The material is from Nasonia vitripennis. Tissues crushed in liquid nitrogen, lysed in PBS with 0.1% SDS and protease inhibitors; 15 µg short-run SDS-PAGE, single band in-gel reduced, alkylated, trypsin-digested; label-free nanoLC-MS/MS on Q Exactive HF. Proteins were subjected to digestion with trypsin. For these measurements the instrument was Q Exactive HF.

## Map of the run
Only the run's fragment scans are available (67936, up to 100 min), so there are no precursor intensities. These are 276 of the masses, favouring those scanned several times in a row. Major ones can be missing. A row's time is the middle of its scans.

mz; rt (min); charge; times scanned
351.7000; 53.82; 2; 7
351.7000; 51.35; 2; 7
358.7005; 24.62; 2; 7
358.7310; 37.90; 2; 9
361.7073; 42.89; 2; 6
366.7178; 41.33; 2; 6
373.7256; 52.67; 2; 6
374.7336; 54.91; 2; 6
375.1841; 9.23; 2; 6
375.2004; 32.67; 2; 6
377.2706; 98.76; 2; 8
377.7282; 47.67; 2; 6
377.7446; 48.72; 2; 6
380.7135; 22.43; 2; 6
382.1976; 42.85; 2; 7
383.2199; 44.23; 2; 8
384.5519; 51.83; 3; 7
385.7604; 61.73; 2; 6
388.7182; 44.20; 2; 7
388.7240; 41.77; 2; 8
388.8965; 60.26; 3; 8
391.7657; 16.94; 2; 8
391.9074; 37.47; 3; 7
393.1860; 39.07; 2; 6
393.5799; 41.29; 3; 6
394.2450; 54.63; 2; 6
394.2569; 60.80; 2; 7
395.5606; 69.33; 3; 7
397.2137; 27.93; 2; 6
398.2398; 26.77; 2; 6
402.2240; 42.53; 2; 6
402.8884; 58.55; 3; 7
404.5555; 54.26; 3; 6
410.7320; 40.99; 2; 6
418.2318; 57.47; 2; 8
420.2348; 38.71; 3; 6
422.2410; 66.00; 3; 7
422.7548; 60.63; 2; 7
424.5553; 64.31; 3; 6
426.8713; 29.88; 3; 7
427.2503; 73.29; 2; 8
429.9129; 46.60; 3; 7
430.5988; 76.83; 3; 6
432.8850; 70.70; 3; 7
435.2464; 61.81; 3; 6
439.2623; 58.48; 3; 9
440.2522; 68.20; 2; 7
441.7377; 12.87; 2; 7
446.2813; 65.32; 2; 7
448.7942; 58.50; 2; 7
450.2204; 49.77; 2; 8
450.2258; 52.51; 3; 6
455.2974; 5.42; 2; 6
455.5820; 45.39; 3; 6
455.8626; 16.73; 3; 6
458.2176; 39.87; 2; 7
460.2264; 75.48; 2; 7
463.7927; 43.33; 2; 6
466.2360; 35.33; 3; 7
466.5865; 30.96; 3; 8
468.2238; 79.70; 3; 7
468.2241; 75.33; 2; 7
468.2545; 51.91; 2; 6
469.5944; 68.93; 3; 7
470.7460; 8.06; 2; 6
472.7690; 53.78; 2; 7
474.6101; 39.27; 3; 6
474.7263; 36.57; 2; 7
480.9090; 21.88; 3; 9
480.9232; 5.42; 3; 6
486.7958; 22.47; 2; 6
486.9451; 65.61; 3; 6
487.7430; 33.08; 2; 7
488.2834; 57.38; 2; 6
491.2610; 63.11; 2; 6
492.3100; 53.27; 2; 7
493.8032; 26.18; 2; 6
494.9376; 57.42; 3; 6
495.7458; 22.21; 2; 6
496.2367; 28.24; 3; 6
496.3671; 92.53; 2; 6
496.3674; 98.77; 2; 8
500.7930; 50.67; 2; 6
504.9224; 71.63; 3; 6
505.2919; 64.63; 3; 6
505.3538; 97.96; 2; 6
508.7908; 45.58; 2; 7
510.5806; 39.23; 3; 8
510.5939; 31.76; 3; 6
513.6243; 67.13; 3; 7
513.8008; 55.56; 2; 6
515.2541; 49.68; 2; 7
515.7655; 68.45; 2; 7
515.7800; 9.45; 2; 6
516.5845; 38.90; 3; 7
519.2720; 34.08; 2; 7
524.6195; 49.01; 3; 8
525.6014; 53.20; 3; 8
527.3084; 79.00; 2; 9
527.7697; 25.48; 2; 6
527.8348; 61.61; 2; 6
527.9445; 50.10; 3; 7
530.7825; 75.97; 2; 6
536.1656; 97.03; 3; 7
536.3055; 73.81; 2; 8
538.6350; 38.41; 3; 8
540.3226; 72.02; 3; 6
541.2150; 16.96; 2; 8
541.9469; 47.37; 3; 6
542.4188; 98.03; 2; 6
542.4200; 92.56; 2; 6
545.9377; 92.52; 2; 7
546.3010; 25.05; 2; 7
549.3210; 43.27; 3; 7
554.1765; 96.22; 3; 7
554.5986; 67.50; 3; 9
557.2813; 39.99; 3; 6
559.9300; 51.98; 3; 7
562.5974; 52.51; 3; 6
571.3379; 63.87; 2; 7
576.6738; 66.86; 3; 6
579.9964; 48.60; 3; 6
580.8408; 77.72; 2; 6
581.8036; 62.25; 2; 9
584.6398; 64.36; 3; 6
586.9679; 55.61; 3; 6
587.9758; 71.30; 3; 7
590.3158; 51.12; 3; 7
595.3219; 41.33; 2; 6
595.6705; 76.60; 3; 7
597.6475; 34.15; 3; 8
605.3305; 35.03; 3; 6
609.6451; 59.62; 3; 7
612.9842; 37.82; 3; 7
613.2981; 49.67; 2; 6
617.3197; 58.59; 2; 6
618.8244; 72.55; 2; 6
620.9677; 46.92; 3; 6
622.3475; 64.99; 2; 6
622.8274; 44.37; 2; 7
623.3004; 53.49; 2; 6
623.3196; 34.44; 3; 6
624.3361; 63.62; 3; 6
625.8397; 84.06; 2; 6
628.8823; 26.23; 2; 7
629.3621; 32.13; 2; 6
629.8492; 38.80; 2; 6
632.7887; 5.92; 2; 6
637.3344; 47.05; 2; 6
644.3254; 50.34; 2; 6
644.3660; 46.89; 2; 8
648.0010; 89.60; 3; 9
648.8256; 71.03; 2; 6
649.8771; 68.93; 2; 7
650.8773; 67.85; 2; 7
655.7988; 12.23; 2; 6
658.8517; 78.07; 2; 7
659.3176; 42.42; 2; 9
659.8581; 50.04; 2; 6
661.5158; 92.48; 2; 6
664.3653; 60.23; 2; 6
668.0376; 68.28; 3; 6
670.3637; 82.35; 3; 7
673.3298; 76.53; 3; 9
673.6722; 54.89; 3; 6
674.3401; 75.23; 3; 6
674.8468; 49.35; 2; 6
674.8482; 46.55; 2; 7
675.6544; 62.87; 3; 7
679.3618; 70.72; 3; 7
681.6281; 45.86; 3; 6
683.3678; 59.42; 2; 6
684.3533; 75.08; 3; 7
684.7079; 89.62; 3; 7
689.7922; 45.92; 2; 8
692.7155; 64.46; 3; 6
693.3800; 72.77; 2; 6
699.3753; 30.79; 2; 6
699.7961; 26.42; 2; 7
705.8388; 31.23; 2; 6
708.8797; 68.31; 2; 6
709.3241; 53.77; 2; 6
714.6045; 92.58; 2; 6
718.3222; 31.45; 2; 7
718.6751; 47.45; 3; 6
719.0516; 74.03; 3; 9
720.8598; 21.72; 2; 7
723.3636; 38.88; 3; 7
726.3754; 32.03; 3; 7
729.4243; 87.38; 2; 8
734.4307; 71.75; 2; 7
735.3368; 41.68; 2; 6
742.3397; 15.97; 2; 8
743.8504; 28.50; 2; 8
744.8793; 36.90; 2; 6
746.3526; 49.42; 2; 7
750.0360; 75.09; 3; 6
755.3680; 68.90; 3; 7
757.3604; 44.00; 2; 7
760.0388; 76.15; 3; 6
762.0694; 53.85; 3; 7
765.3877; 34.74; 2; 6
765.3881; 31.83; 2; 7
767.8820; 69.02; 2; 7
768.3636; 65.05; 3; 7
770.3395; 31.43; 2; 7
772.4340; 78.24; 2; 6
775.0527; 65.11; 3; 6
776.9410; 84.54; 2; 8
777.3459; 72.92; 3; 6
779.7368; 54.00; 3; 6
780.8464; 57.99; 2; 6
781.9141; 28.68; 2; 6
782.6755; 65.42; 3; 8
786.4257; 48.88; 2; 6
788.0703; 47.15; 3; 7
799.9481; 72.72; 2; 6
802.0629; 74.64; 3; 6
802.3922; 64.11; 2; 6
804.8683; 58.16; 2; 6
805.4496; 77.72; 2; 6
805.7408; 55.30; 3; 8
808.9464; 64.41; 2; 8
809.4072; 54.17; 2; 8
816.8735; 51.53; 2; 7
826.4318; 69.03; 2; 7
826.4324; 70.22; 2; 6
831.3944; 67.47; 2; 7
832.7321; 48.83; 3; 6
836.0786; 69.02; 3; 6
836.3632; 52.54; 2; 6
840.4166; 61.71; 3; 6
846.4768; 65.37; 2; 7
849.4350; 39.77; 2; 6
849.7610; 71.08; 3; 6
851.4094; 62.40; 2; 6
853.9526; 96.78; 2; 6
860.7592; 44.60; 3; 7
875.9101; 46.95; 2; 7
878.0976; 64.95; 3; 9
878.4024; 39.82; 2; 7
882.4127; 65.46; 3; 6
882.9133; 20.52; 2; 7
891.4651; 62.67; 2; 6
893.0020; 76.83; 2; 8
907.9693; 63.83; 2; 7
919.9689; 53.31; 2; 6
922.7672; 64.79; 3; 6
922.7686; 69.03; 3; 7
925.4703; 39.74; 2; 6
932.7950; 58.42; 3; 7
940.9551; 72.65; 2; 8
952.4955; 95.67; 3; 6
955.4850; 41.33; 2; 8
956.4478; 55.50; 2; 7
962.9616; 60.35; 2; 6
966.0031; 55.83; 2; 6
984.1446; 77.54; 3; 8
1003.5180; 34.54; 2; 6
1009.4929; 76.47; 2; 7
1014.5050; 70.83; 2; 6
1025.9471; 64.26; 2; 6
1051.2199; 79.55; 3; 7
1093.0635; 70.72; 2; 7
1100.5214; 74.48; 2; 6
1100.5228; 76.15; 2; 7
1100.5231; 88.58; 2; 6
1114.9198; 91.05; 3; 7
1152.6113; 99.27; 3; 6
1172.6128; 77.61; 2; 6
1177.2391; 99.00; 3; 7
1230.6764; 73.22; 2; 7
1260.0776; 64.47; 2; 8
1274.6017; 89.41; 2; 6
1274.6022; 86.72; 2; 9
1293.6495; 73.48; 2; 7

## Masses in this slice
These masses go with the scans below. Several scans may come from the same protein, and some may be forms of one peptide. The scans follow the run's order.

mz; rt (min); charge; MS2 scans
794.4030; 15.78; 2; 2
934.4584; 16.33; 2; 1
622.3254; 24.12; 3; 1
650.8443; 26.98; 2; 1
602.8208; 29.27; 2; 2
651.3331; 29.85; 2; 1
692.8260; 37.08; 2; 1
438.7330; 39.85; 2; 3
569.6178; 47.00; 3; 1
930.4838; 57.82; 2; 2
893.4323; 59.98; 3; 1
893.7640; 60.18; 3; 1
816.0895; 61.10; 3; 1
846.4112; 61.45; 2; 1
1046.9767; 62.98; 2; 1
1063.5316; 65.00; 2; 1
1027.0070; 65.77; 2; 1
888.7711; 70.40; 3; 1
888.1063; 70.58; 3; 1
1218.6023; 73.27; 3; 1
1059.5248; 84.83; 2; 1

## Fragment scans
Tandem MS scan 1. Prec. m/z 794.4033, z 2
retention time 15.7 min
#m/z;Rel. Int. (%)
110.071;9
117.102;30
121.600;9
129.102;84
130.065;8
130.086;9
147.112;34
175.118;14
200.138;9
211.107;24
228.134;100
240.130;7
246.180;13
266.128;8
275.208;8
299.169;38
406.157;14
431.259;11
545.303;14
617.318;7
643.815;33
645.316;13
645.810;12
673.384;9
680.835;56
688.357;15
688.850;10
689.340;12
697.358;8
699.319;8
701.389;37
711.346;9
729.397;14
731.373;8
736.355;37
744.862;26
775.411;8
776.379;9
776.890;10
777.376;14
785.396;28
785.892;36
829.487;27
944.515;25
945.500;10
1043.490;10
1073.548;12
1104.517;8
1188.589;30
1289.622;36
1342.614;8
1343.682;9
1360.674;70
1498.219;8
Identified fragments: 228.134 -> b2 | 129.102 -> y1-H2O | 1360.674 -> y13 | 680.835 -> y13++ | 299.169 -> b3 | 736.355 -> y14-NH3++ | 701.389 -> y7 | 1289.622 -> y12 | 785.892 -> p-NH3++ | 147.112 -> y1 | 1188.589 -> y11 | 785.396 -> p-H2O++ | 829.487 -> y8 | 744.862 -> y14++ | 944.515 -> y9 | 211.107 -> b2-NH3 | 545.303 -> y5 | 246.180 -> y2 | 645.316 -> y12++ | 1073.548 -> y10 | 431.259 -> y4 | 1043.490 -> b10 | 200.138 -> a2 | 130.086 -> y1-NH3 | 1342.614 -> b13
What it could be:
#1 VQATDEDKGVNGQVK (confident)

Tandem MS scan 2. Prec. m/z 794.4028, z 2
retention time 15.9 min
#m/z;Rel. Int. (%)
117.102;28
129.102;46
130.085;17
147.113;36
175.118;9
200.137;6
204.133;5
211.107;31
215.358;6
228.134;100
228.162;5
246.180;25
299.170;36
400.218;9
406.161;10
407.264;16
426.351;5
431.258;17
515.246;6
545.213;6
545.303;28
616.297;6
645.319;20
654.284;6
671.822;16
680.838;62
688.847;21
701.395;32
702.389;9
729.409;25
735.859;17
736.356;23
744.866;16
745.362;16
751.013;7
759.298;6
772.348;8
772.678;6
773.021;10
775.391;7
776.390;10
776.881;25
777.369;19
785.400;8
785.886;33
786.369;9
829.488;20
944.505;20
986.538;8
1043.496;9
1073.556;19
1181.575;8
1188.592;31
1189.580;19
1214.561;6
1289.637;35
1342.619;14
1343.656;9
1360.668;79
Same precursor as scan 1 and at about the same time. Shared peaks include scan 1's y9, y10, y11, y12, y12++, y13, y13++ and y14++.
Identified fragments: 228.134 -> b2 | 1360.668 -> y13 | 680.838 -> y13++ | 129.102 -> y1-H2O | 299.170 -> b3 | 147.113 -> y1 | 1289.637 -> y12 | 785.886 -> p-NH3++ | 701.395 -> y7 | 211.107 -> b2-NH3 | 1188.592 -> y11 | 545.303 -> y5 | 246.180 -> y2 | 736.356 -> y14-NH3++ | 944.505 -> y9 | 645.319 -> y12++ | 829.488 -> y8 | 1073.556 -> y10 | 431.258 -> y4 | 130.085 -> y1-NH3 | 735.859 -> y14-H2O++ | 745.362 -> y14++ 13C | 744.866 -> y14++ | 1342.619 -> b13 | 400.218 -> b4 | 1043.496 -> b10 | 785.400 -> p-H2O++ | 1214.561 -> b12 | 200.137 -> a2 | 515.246 -> b5
What it could be:
#1 VQATDEDKGVNGQVK (confident)

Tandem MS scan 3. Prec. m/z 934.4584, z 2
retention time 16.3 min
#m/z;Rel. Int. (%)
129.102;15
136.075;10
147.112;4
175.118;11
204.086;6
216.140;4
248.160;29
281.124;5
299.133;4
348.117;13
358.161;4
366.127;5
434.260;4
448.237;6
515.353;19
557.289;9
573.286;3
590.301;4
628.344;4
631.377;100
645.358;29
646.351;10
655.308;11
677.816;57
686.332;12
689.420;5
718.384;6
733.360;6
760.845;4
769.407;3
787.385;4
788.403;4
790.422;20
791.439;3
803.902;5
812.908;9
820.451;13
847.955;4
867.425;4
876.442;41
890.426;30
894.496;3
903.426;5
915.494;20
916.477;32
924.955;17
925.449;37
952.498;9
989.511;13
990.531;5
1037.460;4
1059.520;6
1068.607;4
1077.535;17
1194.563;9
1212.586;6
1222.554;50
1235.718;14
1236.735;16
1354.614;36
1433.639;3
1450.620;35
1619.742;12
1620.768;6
Identified fragments: 1222.554 -> b13 | 876.442 -> y18++ | 925.449 -> p-NH3++ | 645.358 -> y6 | 248.160 -> y2 | 924.955 -> p-H2O++ | 129.102 -> y1-H2O | 1619.742 -> b17 | 655.308 -> b7 | 1194.563 -> y12-H2O | 1212.586 -> y12 | 281.124 -> int(PNS-H2O) | 803.902 -> y16-NH3++ | 867.425 -> y18-H2O++ | 434.260 -> y4 | 147.112 -> y1 | 1037.460 -> b11 | 299.133 -> int(PNS) | 760.845 -> b16++ | 1433.639 -> b15
What it could be:
#1 DGAPSARPNGNGQPNSVTK isolated at M+1 (probable)

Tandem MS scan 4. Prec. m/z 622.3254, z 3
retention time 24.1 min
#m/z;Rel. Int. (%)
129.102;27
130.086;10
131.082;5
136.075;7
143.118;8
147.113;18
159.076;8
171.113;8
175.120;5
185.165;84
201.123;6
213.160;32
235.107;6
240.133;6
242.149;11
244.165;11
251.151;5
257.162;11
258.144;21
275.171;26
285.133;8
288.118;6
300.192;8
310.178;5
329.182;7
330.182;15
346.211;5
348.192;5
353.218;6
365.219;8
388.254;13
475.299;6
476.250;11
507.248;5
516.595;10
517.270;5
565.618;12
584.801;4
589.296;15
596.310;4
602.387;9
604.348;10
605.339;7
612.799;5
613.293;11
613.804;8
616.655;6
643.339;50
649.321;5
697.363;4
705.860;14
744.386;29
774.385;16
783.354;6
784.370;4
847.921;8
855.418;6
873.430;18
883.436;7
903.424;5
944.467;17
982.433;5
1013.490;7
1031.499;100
Identified fragments: 129.102 -> y1-H2O | 147.113 -> y1 | 774.385 -> y12++ | 589.296 -> y14+++ | 705.860 -> y11++ | 565.618 -> y13+++ | 130.086 -> y1-NH3 | 516.595 -> y12+++ | 847.921 -> y13++ | 171.113 -> b2 | 143.118 -> a2 | 136.075 -> immonium Y | 883.436 -> y14++ | 616.655 -> p-NH3+++ | 310.178 -> y2 | 649.321 -> y10++ | 584.801 -> y9++ | 697.363 -> b6
What it could be:
#1 VAFHLEKENEKETYK (probable)

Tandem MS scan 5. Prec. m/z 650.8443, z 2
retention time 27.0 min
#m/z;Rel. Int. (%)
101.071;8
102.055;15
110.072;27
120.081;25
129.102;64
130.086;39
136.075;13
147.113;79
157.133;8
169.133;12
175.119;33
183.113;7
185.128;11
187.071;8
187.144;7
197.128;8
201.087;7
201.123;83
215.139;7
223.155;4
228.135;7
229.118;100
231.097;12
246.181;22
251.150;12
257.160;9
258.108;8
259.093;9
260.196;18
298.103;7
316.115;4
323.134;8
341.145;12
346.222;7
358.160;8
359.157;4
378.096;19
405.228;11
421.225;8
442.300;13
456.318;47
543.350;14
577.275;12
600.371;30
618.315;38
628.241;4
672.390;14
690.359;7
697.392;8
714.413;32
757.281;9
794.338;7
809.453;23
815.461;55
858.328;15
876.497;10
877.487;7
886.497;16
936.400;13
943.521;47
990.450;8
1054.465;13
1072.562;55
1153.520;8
Identified fragments: 229.118 -> b2 | 201.123 -> a2 | 147.113 -> y1 | 129.102 -> y1-H2O | 815.461 -> y8 | 1072.562 -> y11 | 943.521 -> y10 | 456.318 -> y4 | 130.086 -> y1-NH3 | 714.413 -> y7 | 600.371 -> y6 | 260.196 -> y2 | 886.497 -> y9 | 102.055 -> immonium E | 543.350 -> y5 | 231.097 -> int(EE-CO) | 169.133 -> int(PV-CO) | 259.093 -> int(EE) | 358.160 -> b3 | 697.392 -> y7-NH3 | 197.128 -> int(PV) | 258.108 -> int(EGA) | 187.071 -> int(EG) | 298.103 -> int(EEG-H2O) | 359.157 -> int(EGAT) | 316.115 -> int(EEG)
What it could be:
#1 VEEGATNGSPVIK (probable)

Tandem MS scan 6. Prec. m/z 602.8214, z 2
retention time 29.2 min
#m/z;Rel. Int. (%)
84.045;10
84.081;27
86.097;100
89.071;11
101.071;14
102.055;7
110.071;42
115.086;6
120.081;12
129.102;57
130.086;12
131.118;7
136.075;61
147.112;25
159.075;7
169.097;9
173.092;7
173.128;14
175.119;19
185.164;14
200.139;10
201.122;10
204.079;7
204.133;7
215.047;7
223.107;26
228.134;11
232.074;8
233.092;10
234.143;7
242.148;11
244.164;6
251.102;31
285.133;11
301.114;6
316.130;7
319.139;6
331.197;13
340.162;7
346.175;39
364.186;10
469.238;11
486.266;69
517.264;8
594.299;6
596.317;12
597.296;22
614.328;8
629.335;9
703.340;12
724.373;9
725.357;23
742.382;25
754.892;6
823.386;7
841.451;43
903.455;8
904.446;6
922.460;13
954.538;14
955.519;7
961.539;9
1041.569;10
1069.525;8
Identified fragments: 86.097 -> immonium L/I | 486.266 -> y4 | 136.075 -> immonium Y | 129.102 -> y1-H2O | 841.451 -> y7 | 346.175 -> b3-H2O | 251.102 -> b2 | 84.081 -> immonium K-NH3 | 223.107 -> a2 | 147.112 -> y1 | 742.382 -> y6 | 725.357 -> y6-NH3 | 597.296 -> y5-NH3 | 954.538 -> y8 | 173.128 -> int(SI-CO) | 101.071 -> immonium Q | 130.086 -> y1-NH3 | 228.134 -> int(VQ) | 469.238 -> y4-NH3 | 233.092 -> b2-H2O | 201.122 -> int(SI) | 200.139 -> int(VQ-CO) | 1041.569 -> y9 | 364.186 -> b3 | 84.045 -> immonium Q-NH3 | 614.328 -> y5 | 340.162 -> int(QPN) | 594.299 -> p-NH3++
What it could be:
#1 YSIVQQPNQK (confident)

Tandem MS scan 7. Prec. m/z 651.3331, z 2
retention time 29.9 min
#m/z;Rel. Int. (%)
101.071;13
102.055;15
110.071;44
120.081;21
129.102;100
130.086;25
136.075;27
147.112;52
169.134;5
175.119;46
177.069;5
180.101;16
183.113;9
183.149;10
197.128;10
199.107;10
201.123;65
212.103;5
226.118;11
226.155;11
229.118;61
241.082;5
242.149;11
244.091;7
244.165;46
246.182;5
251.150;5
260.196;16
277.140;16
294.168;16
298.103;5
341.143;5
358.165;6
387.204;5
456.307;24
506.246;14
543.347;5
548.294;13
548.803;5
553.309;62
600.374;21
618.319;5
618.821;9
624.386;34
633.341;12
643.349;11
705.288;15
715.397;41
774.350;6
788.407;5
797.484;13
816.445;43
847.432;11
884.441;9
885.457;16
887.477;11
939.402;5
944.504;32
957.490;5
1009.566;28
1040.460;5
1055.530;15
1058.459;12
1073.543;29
Against scan 5, the neutral mass is about 0.98 Da heavier. Recurring here: that scan's b2, b3, y1, y2, y5 and y6. Shifted by that mass: scan 5's y7 to 715.397, y8 to 816.445, y9 to 887.477, y10 to 944.504, y11 to 1073.543.
Identified fragments: 129.102 -> y1-H2O | 201.123 -> a2 | 229.118 -> b2 | 147.112 -> y1 | 816.445 -> y8 | 715.397 -> y7 | 944.504 -> y10 | 1073.543 -> y11 | 130.086 -> y1-NH3 | 600.374 -> y6 | 260.196 -> y2 | 1055.530 -> y11-H2O | 102.055 -> immonium E | 887.477 -> y9 | 358.165 -> b3 | 543.347 -> y5
What it could be:
#1 VEEGATN(deam)GSPVIK (confident)

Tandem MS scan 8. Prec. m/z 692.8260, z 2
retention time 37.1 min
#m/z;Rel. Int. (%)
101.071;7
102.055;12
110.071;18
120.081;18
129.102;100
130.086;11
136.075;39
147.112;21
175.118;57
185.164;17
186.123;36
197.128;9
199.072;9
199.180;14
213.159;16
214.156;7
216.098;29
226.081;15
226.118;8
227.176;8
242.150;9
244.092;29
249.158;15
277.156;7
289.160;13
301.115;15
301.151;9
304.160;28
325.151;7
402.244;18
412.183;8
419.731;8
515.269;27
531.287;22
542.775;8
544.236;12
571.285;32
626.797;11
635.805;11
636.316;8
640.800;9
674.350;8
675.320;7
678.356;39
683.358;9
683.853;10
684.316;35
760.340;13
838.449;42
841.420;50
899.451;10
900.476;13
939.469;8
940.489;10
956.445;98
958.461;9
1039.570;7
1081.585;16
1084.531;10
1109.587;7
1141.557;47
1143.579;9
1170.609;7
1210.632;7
Identified fragments: 956.445 -> y7 | 175.118 -> y1 | 841.420 -> y6 | 1141.557 -> y9 | 136.075 -> immonium Y | 678.356 -> y5 | 186.123 -> int(GK) | 684.316 -> p-NH3++ | 571.285 -> y9++ | 244.092 -> b2 | 216.098 -> a2 | 531.287 -> y4 | 120.081 -> immonium F | 402.244 -> y3 | 226.081 -> b2-H2O | 301.115 -> b3 | 289.160 -> y2 | 544.236 -> b5 | 102.055 -> immonium E | 626.797 -> y10-H2O++ | 635.805 -> y10++ | 1084.531 -> y8 | 301.151 -> int(GKD) | 542.775 -> y8++ | 412.183 -> b4-NH3
What it could be:
#1 NEGKDYFEINR (confident)

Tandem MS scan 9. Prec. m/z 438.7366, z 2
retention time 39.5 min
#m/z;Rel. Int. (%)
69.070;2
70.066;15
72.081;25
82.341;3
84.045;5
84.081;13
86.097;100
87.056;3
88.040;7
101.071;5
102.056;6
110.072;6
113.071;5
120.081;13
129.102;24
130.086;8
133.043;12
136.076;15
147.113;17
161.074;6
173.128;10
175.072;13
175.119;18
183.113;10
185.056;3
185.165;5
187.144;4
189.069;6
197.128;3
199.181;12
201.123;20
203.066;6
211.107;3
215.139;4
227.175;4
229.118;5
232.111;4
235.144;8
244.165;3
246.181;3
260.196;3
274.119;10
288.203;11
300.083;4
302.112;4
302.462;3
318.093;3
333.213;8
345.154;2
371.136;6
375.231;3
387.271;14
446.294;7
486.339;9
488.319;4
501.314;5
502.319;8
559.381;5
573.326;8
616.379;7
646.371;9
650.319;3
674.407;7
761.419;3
Identified fragments: 86.097 -> immonium L/I | 72.081 -> immonium V | 129.102 -> y1-H2O | 147.113 -> y1 | 84.081 -> immonium K-NH3 | 175.072 -> a2 | 333.213 -> y3 | 130.086 -> y1-NH3 | 446.294 -> y4 | 88.040 -> a1 | 674.407 -> y6 | 203.066 -> b2 | 559.381 -> y5 | 300.083 -> b3-H2O | 215.139 -> y4-NH3++ | 185.056 -> b2-H2O | 318.093 -> b3 | 246.181 -> y2
What it could be:
#1 DSDIISVK (confident)

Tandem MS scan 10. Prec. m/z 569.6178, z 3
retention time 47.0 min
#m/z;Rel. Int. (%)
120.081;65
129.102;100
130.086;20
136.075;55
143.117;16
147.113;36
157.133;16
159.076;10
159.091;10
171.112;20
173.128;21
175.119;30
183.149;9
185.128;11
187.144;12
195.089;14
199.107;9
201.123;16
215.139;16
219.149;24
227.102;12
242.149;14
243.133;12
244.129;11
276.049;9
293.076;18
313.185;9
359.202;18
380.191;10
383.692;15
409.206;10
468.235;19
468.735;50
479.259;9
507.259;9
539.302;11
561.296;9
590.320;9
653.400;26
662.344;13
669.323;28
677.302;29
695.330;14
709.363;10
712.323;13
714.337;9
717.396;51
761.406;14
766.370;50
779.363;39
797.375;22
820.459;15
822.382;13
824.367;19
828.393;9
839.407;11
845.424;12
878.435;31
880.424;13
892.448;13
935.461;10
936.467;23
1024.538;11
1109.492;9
Identified fragments: 129.102 -> y1-H2O | 120.081 -> immonium F | 136.075 -> immonium Y | 766.370 -> y6 | 147.113 -> y1 | 669.323 -> y5 | 797.375 -> y14++ | 171.112 -> b2 | 130.086 -> y1-NH3 | 143.117 -> a2 | 383.692 -> y6++ | 242.149 -> int(GIA) | 712.323 -> y12++ | 880.424 -> y7 | 244.129 -> y2-H2O | 409.206 -> y3 | 714.337 -> b13-H2O++ | 1109.492 -> y9
What it could be:
#1 IGIADKNDNPPYFDK (confident)

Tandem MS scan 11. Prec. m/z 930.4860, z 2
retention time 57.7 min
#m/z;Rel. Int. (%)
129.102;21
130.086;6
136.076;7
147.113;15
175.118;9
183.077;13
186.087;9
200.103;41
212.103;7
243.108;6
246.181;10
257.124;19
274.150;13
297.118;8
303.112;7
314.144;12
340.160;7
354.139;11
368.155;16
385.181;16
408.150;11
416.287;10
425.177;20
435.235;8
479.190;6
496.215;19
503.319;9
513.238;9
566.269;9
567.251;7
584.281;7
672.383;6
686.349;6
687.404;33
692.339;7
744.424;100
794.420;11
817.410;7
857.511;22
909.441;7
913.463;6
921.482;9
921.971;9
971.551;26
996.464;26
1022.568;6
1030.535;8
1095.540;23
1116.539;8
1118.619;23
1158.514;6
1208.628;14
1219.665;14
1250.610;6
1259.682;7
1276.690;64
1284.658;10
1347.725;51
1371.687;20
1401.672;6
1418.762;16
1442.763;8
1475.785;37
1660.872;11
Identified fragments: 744.424 -> y8 | 1276.690 -> y13 | 1347.725 -> y14 | 200.103 -> b2 | 1475.785 -> y16 | 687.404 -> y7 | 971.551 -> y10 | 1118.619 -> y11 | 857.511 -> y9 | 129.102 -> y1-H2O | 425.177 -> b5-NH3 | 257.124 -> b3 | 496.215 -> b6-NH3 | 1418.762 -> y15 | 368.155 -> b4-NH3 | 385.181 -> b4 | 147.113 -> y1 | 1219.665 -> y12 | 183.077 -> b2-NH3 | 314.144 -> int(QGQ) | 1660.872 -> y18 | 246.181 -> y2 | 416.287 -> y4 | 186.087 -> int(QG) | 921.482 -> p-H2O++ | 503.319 -> y5 | 566.269 -> b7-H2O | 921.971 -> p-NH3++ | 513.238 -> b6 | 1116.539 -> b12 | 567.251 -> b7-NH3 | 584.281 -> b7 | 243.108 -> int(GQG) | 130.086 -> y1-NH3
What it could be:
#1 AQGQGAAGTFNIGPSSGIVK (confident)
Likely interfering peptide: GEFGVYLVSDGSSKPYR (2+), giving 175.118 -> y1 | 435.235 -> y3 | 794.420 -> y7 | 909.441 -> y8 | 1095.540 -> y10 | 1208.628 -> y11 | 1371.687 -> y12

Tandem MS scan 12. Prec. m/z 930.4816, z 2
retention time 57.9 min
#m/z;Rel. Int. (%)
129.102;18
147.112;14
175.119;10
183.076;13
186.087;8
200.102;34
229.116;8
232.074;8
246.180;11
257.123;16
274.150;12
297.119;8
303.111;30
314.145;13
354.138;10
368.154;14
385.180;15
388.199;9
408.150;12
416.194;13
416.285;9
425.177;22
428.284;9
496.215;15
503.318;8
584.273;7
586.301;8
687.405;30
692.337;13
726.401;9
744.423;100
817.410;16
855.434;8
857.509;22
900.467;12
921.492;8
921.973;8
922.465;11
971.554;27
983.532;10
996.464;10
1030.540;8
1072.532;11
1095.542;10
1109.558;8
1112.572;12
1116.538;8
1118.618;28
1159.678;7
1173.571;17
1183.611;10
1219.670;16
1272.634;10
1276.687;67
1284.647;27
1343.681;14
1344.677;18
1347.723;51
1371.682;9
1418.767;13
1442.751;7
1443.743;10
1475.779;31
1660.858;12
Same precursor as scan 11 and at about the same time. The peaks in common include scan 11's y10, y11, y12, y13, y14, y15, y16 and y18.
Identified fragments: 744.423 -> y8 | 1276.687 -> y13 | 1347.723 -> y14 | 200.102 -> b2 | 1475.779 -> y16 | 687.405 -> y7 | 1118.618 -> y11 | 971.554 -> y10 | 425.177 -> b5-NH3 | 857.509 -> y9 | 129.102 -> y1-H2O | 1173.571 -> b13 | 1219.670 -> y12 | 257.123 -> b3 | 496.215 -> b6-NH3 | 385.180 -> b4 | 368.154 -> b4-NH3 | 147.112 -> y1 | 1418.767 -> y15 | 183.076 -> b2-NH3 | 314.145 -> int(QGQ) | 1660.858 -> y18 | 246.180 -> y2 | 416.285 -> y4 | 503.318 -> y5 | 1116.538 -> b12 | 921.973 -> p-NH3++ | 186.087 -> int(QG) | 584.273 -> b7
What it could be:
#1 AQGQGAAGTFNIGPSSGIVK (confident)

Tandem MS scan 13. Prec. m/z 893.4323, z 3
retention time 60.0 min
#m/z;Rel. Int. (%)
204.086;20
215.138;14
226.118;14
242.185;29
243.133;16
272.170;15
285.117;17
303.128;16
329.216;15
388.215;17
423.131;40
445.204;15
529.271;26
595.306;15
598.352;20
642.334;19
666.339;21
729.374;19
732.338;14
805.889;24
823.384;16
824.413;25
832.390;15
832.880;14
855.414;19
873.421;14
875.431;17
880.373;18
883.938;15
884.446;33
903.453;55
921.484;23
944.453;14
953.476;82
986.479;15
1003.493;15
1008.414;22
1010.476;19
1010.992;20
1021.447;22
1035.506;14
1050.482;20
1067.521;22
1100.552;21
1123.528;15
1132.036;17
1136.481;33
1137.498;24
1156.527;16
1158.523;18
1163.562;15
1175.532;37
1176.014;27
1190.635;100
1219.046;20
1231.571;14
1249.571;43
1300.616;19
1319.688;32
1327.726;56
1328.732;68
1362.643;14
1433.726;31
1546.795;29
Identified fragments: 953.476 -> y17++ | 903.453 -> y9 | 805.889 -> y14++ | 1067.521 -> y19++ | 1050.482 -> y10 | 1300.616 -> y12 | 1010.476 -> y18++ | 855.414 -> y15++ | 1132.036 -> y20++ | 285.117 -> b4-H2O | 303.128 -> b4 | 1123.528 -> y20-NH3++ | 986.479 -> y10-CH4SO | 1163.562 -> y11 | 944.453 -> y17-H2O++ | 732.338 -> y13++
What it could be:
#1 ASSGIENNPVVFYHLM(ox)PGSTAQTNK (probable)
Likely interfering peptide: FDC(cam)ILQQDEESC(cam)LK (2+), giving 423.131 -> b3 | 1136.481 -> y9 | 1249.571 -> y10 | 1362.643 -> y11

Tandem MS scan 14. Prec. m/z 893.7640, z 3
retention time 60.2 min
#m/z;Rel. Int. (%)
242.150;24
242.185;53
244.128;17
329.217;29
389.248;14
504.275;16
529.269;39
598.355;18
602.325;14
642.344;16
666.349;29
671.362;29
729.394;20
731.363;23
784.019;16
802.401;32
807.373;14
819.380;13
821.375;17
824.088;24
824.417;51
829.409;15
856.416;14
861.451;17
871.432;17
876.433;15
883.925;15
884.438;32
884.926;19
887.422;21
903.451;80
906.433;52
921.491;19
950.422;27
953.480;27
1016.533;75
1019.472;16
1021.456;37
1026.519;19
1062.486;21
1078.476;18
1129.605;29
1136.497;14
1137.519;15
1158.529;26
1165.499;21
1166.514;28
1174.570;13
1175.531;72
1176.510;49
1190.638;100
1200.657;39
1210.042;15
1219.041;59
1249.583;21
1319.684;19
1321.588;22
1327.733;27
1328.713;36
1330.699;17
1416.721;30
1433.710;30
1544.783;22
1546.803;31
Identified fragments: 903.451 -> y9 | 953.480 -> y17++ | 731.363 -> y7-H2O | 244.128 -> y2-NH3 | 1210.042 -> b23++
What it could be:
#1 ASSGIENN(deam)PVVFYHLM(ox)PGSTAQTNK (unlikely)
#2 ASSGIEN(deam)NPVVFYHLM(ox)PGSTAQTNK (unlikely)
#3 ASSGIENNPVVFYHLM(ox)PGSTAQTNK isolated at M+1 (unlikely)
#4 KGNGTLNNGGLGTTDLSGDPEDYINR isolated at M+1 (unlikely)

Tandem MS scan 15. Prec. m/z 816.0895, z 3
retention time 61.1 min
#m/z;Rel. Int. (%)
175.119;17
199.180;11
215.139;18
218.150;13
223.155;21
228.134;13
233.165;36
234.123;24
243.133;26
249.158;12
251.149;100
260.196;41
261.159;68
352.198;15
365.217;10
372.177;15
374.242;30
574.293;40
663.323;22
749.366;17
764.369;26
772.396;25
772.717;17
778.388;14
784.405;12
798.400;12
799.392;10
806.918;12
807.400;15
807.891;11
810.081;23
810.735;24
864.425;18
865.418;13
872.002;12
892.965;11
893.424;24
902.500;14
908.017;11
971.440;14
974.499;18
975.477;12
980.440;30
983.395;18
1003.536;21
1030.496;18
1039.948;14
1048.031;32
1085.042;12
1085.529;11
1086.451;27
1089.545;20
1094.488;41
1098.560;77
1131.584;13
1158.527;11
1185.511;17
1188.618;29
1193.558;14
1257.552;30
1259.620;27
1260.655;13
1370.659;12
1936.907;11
Identified fragments: 251.149 -> b2 | 1098.560 -> y18++ | 260.196 -> y2 | 1048.031 -> y17++ | 1259.620 -> y11 | 772.396 -> y13++ | 810.081 -> p-H2O+++ | 223.155 -> a2 | 1089.545 -> y18-H2O++ | 974.499 -> y16++ | 352.198 -> b3 | 778.388 -> y19+++ | 1085.529 -> b18-NH3++ | 892.965 -> y15++ | 799.392 -> b13-NH3++
What it could be:
#1 LHTFYLQQRPENSVTWADIK (probable)

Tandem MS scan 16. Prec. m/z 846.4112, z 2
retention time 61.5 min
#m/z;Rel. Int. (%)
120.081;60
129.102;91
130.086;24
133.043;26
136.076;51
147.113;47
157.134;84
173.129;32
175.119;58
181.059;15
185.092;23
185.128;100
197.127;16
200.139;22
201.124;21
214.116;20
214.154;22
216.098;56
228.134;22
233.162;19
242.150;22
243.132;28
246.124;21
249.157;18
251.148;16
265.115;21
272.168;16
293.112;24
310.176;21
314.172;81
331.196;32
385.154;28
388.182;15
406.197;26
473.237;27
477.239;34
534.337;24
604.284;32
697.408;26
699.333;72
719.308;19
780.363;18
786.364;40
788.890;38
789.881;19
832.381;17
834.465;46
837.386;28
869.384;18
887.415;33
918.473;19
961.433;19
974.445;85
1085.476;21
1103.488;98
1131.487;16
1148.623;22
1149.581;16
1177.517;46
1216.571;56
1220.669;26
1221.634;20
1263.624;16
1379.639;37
Identified fragments: 120.081 -> immonium F | 175.119 -> y1 | 136.076 -> immonium Y | 834.465 -> y6 | 788.890 -> y13++ | 837.386 -> p-H2O++ | 697.408 -> y5 | 534.337 -> y4 | 185.092 -> a2 | 1148.623 -> y9 | 780.363 -> y13-NH3++ | 1263.624 -> y10
What it could be:
#1 DPDTDSNIHYFIVR (probable)
Likely interfering peptide: ALEYLESTSPEYYK (2+), giving 147.113 -> y1 | 185.128 -> b2 | 310.176 -> y2 | 314.172 -> b3 | 473.237 -> y3 | 699.333 -> y5 | 786.364 -> y6 | 887.415 -> y7 | 974.445 -> y8 | 1103.488 -> y9 | 1216.571 -> y10 | 1379.639 -> y11

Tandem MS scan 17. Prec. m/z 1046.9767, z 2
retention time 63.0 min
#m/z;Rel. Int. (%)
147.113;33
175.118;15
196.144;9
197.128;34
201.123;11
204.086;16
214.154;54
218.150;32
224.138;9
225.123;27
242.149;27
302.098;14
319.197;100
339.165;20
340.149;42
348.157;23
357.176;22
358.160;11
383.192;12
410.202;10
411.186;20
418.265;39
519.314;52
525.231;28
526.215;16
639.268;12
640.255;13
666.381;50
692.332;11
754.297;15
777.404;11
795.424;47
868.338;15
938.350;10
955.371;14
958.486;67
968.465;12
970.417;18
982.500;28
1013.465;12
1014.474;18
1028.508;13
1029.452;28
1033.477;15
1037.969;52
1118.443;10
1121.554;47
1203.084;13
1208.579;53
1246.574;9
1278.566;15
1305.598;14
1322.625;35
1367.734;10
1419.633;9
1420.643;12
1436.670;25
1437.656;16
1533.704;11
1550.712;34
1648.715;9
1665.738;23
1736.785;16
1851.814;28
Identified fragments: 319.197 -> y3 | 958.486 -> y8 | 214.154 -> a2 | 1208.579 -> y10 | 519.314 -> y5 | 1037.969 -> p-H2O++ | 666.381 -> y6 | 795.424 -> y7 | 1121.554 -> y9 | 340.149 -> b3-NH3 | 418.265 -> y4 | 1322.625 -> y11 | 1550.712 -> y13 | 147.113 -> y1 | 218.150 -> y2 | 525.231 -> b5-H2O | 1851.814 -> y16 | 225.123 -> b2-NH3 | 242.149 -> b2 | 1436.670 -> y12 | 1665.738 -> y14 | 357.176 -> b3 | 411.186 -> b4-NH3 | 339.165 -> b3-H2O | 1736.785 -> y15 | 526.215 -> b5-NH3 | 868.338 -> b8-NH3 | 754.297 -> b7-NH3 | 302.098 -> int(DAD) | 955.371 -> b9-NH3 | 1305.598 -> y11-NH3 | 640.255 -> b6-NH3 | 639.268 -> b6-H2O | 1420.643 -> y12-NH3 13C | 201.123 -> y2-NH3 | 410.202 -> b4-H2O | 1118.443 -> b10-NH3 | 1419.633 -> y12-NH3 | 224.138 -> b2-H2O | 1648.715 -> y14-NH3
What it could be:
#1 QLDADNNNSYYEFTVTAK (confident)

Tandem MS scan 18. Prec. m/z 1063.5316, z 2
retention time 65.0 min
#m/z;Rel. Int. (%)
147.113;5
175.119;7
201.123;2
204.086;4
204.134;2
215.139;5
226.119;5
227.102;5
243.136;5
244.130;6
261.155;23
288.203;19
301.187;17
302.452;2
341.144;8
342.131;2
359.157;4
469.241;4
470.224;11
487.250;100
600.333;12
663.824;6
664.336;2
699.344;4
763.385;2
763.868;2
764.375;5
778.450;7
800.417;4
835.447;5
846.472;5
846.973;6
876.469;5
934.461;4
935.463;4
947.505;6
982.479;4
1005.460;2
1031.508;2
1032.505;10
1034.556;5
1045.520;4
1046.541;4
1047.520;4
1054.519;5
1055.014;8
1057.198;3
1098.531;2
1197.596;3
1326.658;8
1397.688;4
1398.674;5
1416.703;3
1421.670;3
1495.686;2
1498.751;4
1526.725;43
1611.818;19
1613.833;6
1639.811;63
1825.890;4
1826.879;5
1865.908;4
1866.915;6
Identified fragments: 487.250 -> y4 | 1639.811 -> b14 | 1526.725 -> b13 | 261.155 -> y2 | 1611.818 -> a14 | 600.333 -> b5 | 470.224 -> y4-NH3 | 341.144 -> int(PEN) | 1055.014 -> p-NH3++ | 1326.658 -> b11 | 947.505 -> b8 | 663.824 -> b11++ | 244.130 -> y2-NH3 | 1866.915 -> b16 13C | 1034.556 -> b9 | 226.119 -> int(PQ) | 876.469 -> b7 | 1054.519 -> p-H2O++ | 147.113 -> y1 | 227.102 -> int(PE) | 1397.688 -> b12 | 469.241 -> y4-H2O | 1865.908 -> b16 | 800.417 -> y7 | 699.344 -> b12++ | 1197.596 -> b10 | 763.868 -> b13++ | 763.385 -> b6
What it could be:
#1 RAPQFYLASYEAEIPENK (confident)

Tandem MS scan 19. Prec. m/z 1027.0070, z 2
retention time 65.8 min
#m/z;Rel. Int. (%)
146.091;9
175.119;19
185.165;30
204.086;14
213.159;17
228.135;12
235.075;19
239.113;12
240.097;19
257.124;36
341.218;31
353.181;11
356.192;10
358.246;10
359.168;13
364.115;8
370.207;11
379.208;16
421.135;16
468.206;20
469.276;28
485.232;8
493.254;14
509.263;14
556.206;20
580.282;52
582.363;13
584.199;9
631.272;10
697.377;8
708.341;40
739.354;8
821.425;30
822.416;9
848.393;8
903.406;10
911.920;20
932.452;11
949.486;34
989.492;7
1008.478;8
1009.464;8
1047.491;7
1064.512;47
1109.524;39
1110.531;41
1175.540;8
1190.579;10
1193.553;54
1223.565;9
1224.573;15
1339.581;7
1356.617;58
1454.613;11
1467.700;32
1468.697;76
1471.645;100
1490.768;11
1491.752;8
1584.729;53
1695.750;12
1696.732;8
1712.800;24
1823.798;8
Identified fragments: 1471.645 -> y12 | 1356.617 -> y11 | 1193.553 -> y10 | 1584.729 -> y13 | 580.282 -> y5 | 1064.512 -> y9 | 708.341 -> y6 | 257.124 -> int(QQ) | 949.486 -> y8 | 341.218 -> b3 | 821.425 -> y7 | 185.165 -> a2 | 469.276 -> b4 | 1712.800 -> y14 | 911.920 -> y15-H2O++ | 175.119 -> y1 | 213.159 -> b2 | 379.208 -> y3 | 493.254 -> y4 | 582.363 -> b5 | 1695.750 -> y14-NH3 | 228.135 -> int(VQ) | 932.452 -> y8-NH3 | 370.207 -> int(QQL) | 1454.613 -> y12-NH3 | 356.192 -> int(VQQ) | 1175.540 -> y10-H2O | 485.232 -> int(QQLD) | 1047.491 -> y9-NH3 | 1339.581 -> y11-NH3 | 989.492 -> b8
What it could be:
#1 IVQQLDYEDQLQSNGFR (confident)

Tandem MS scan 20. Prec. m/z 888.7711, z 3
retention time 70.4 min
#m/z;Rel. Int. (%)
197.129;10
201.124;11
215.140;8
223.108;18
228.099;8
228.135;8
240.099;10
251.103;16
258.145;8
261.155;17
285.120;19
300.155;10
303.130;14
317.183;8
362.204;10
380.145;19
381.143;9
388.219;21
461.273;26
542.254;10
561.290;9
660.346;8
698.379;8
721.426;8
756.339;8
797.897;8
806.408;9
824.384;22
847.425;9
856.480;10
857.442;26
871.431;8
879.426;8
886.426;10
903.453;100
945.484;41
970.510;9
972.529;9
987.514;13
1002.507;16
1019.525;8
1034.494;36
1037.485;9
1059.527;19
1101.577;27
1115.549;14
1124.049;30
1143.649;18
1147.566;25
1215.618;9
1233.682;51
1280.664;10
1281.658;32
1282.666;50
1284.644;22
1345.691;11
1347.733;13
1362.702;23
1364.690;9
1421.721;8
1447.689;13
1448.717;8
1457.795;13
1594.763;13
Identified fragments: 903.453 -> y9 | 945.484 -> y17++ | 1034.494 -> y10 | 1124.049 -> y20++ | 1147.566 -> y11 | 1284.644 -> y12 | 1059.527 -> y19++ | 285.120 -> b4-H2O | 261.155 -> y2 | 1002.507 -> y18++ | 303.130 -> b4 | 1115.549 -> y20-NH3++ | 1594.763 -> y14 | 1447.689 -> y13 | 300.155 -> int(GIE) | 197.129 -> int(PV) | 886.426 -> y9-NH3 | 362.204 -> y3 | 542.254 -> int(PGSTAQ) | 561.290 -> y5 | 806.408 -> y8 | 1215.618 -> b12 | 847.425 -> y15++ | 797.897 -> y14++ | 258.145 -> int(SGI) | 228.099 -> b3-H2O | 871.431 -> b16-H2O++
What it could be:
#1 ASSGIENNPVVFYHLMPGSTAQTNK isolated at M+2 (confident)

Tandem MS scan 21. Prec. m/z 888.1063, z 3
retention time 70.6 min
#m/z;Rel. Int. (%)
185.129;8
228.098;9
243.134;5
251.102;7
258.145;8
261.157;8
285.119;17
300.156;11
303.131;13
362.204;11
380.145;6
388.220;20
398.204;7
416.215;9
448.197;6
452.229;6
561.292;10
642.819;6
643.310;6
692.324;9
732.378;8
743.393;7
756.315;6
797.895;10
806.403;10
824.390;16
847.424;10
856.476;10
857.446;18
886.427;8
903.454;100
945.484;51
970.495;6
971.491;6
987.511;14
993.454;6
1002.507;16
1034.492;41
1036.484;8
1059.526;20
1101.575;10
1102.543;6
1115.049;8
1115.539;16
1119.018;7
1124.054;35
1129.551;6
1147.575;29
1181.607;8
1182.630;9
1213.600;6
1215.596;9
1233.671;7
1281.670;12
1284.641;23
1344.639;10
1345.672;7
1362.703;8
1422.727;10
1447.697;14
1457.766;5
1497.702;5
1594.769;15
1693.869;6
Relative to scan 13, the neutral mass is about 15.98 Da lighter. Shared peaks include that scan's b4 and y9. Moved by the same mass, divided by the ion's charge: scan 13's y10 to 1034.492, y11 to 1147.575, y12 to 1284.641, y14++ to 797.895, y15++ to 847.424.
Identified fragments: 903.454 -> y9 | 945.484 -> y17++ | 1034.492 -> y10 | 1124.054 -> y20++ | 1147.575 -> y11 | 1284.641 -> y12 | 1059.526 -> y19++ | 388.220 -> a5 | 285.119 -> b4-H2O | 1002.507 -> y18++ | 1115.539 -> y20-NH3++ | 1594.769 -> y14 | 1447.697 -> y13 | 303.131 -> b4 | 362.204 -> y3 | 300.156 -> int(GIE) | 806.403 -> y8 | 847.424 -> y15++ | 561.292 -> y5 | 797.895 -> y14++ | 228.098 -> b3-H2O | 416.215 -> b5 | 1215.596 -> b12 | 1115.049 -> y20-H2O++ | 261.157 -> y2 | 258.145 -> int(SGI) | 886.427 -> y9-NH3 | 398.204 -> b5-H2O | 743.393 -> int(PVVFYH) | 756.315 -> b8-NH3 | 452.229 -> y9++ | 642.819 -> y12++ | 448.197 -> int(FYH) | 1497.702 -> b14-H2O | 243.134 -> int(IE)
What it could be:
#1 ASSGIENNPVVFYHLMPGSTAQTNK (confident)

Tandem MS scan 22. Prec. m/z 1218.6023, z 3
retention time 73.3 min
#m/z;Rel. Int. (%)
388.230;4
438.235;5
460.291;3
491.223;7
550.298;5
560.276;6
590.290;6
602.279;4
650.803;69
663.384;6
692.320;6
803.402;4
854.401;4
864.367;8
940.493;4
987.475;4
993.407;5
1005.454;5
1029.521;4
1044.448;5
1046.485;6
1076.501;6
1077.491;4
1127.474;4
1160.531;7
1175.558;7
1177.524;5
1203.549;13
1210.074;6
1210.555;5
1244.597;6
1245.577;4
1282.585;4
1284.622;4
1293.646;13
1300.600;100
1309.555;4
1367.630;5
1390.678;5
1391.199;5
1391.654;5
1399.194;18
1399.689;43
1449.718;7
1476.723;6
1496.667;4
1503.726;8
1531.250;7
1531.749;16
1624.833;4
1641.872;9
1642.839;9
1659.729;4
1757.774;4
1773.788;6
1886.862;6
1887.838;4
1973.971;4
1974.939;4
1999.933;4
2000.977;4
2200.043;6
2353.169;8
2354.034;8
Identified fragments: 1399.689 -> y27++ 13C | 1399.194 -> y27++ | 1531.749 -> y29++ 13C | 1293.646 -> y25++ | 1449.718 -> y28++ | 1175.558 -> y11 | 1531.250 -> y29++ | 491.223 -> b4 | 1076.501 -> y10 | 590.290 -> b5 | 1476.723 -> y14 | 560.276 -> y5 | 1005.454 -> y9 | 1390.678 -> y27-NH3++ | 854.401 -> b7 | 388.230 -> y3 | 803.402 -> y7 | 1029.521 -> y20++ | 1284.622 -> y25-H2O++
What it could be:
#1 FSQQVYTPNVDENAGPNTLVTTVVASDKDGDNVR isolated at M+3 (likely)
#2 FSQQVYTPN(deam)VDENAGPNTLVTTVVASDKDGDNVR isolated at M+2 (unlikely)
A deamidated peptide is hard to tell from a heavier isotope of the unmodified one.

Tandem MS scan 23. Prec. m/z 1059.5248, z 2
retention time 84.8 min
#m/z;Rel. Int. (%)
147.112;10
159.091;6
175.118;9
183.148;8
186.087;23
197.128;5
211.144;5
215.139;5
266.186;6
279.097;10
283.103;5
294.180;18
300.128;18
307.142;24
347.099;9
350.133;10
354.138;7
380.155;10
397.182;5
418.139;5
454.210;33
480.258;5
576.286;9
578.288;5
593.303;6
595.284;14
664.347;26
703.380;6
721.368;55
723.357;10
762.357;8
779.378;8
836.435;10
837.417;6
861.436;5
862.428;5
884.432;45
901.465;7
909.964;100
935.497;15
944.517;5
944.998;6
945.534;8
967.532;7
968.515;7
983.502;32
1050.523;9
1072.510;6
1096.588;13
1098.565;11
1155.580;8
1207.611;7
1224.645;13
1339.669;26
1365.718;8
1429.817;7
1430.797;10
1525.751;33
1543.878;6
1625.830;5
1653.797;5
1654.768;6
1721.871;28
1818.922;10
Identified fragments: 909.964 -> y15++ | 721.368 -> y6 | 884.432 -> y7 | 1525.751 -> y12 | 454.210 -> y3 | 983.502 -> y8 | 1721.871 -> y14 | 1339.669 -> y11 | 664.347 -> y5 | 307.142 -> y2 | 186.087 -> b2 | 300.128 -> b3 | 294.180 -> int(PPV) | 595.284 -> int(PPVWD) | 1224.645 -> y10 | 1096.588 -> y9 | 1818.922 -> y15 | 147.112 -> y1 | 380.155 -> b4-NH3 | 1050.523 -> p-H2O++ | 779.378 -> b7 | 762.357 -> b7-NH3 | 183.148 -> int(PI-CO) | 1207.611 -> y10-NH3 | 159.091 -> immonium W | 593.303 -> b6 | 480.258 -> int(PPVW) | 861.436 -> y14++ | 197.128 -> int(PV) | 397.182 -> b4 | 211.144 -> int(PI) | 283.103 -> b3-NH3
What it could be:
#1 ANNPPVWDQIVYGPIFC(cam)K (confident)

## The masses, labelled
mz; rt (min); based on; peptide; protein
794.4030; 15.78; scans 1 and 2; VQATDEDKGVNGQVK; Neural-cadherin (A0A7M7PZZ6)
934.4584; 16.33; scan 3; DGAPSARPNGNGQPNSVTK isolated at M+1; Neural-cadherin (A0A7M7PZZ6)
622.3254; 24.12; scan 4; VAFHLEKENEKETYK; Neural-cadherin (A0A7M7PZZ6)
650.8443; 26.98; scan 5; VEEGATNGSPVIK; Neural-cadherin (A0A7M7PZZ6)
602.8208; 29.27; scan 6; YSIVQQPNQK; Neural-cadherin (A0A7M7PZZ6)
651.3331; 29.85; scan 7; VEEGATN(deam)GSPVIK; Neural-cadherin (A0A7M7PZZ6)
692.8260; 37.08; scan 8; NEGKDYFEINR; Neural-cadherin (A0A7M7PZZ6)
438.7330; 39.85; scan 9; DSDIISVK; Neural-cadherin (A0A7M7PZZ6)
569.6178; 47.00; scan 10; IGIADKNDNPPYFDK; Neural-cadherin (A0A7M7PZZ6)
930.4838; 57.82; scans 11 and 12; AQGQGAAGTFNIGPSSGIVK; Neural-cadherin (A0A7M7PZZ6)
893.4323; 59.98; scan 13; ASSGIENNPVVFYHLM(ox)PGSTAQTNK; Neural-cadherin (A0A7M7PZZ6)
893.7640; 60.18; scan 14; ASSGIENN(deam)PVVFYHLM(ox)PGSTAQTNK (only a guess); Neural-cadherin (A0A7M7PZZ6), if the peptide is right
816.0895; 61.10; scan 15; LHTFYLQQRPENSVTWADIK; Neural-cadherin (A0A7M7PZZ6)
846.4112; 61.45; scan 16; DPDTDSNIHYFIVR; Neural-cadherin (A0A7M7PZZ6)
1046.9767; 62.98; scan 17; QLDADNNNSYYEFTVTAK; Neural-cadherin (A0A7M7PZZ6)
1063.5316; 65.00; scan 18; RAPQFYLASYEAEIPENK; Neural-cadherin (A0A7M7PZZ6)
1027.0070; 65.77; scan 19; IVQQLDYEDQLQSNGFR; Neural-cadherin (A0A7M7PZZ6)
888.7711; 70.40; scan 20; ASSGIENNPVVFYHLMPGSTAQTNK isolated at M+2; Neural-cadherin (A0A7M7PZZ6)
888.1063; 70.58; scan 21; ASSGIENNPVVFYHLMPGSTAQTNK; Neural-cadherin (A0A7M7PZZ6)
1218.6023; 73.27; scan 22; FSQQVYTPNVDENAGPNTLVTTVVASDKDGDNVR isolated at M+3 (uncertain); Neural-cadherin (A0A7M7PZZ6)
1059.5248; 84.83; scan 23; ANNPPVWDQIVYGPIFC(cam)K; Neural-cadherin (A0A7M7PZZ6)

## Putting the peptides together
- Scans 1, 2, 3, 4, 5, 6, 7, 8, 9, 10, 11, 12, 13, 15, 16, 17, 18, 19, 20, 21, 22 and 23: 17 peptides of Neural-cadherin (A0A7M7PZZ6). These scans cover residues 438-452, 546-559, 622-639, 642-649, 664-683, 790-807, 834-867, 954-991, 1153-1170, 1184-1228, 1320-1330, 1357-1375, 1379-1393 and 1784-1800 of its 3067 residues. Scan 14 may belong here too.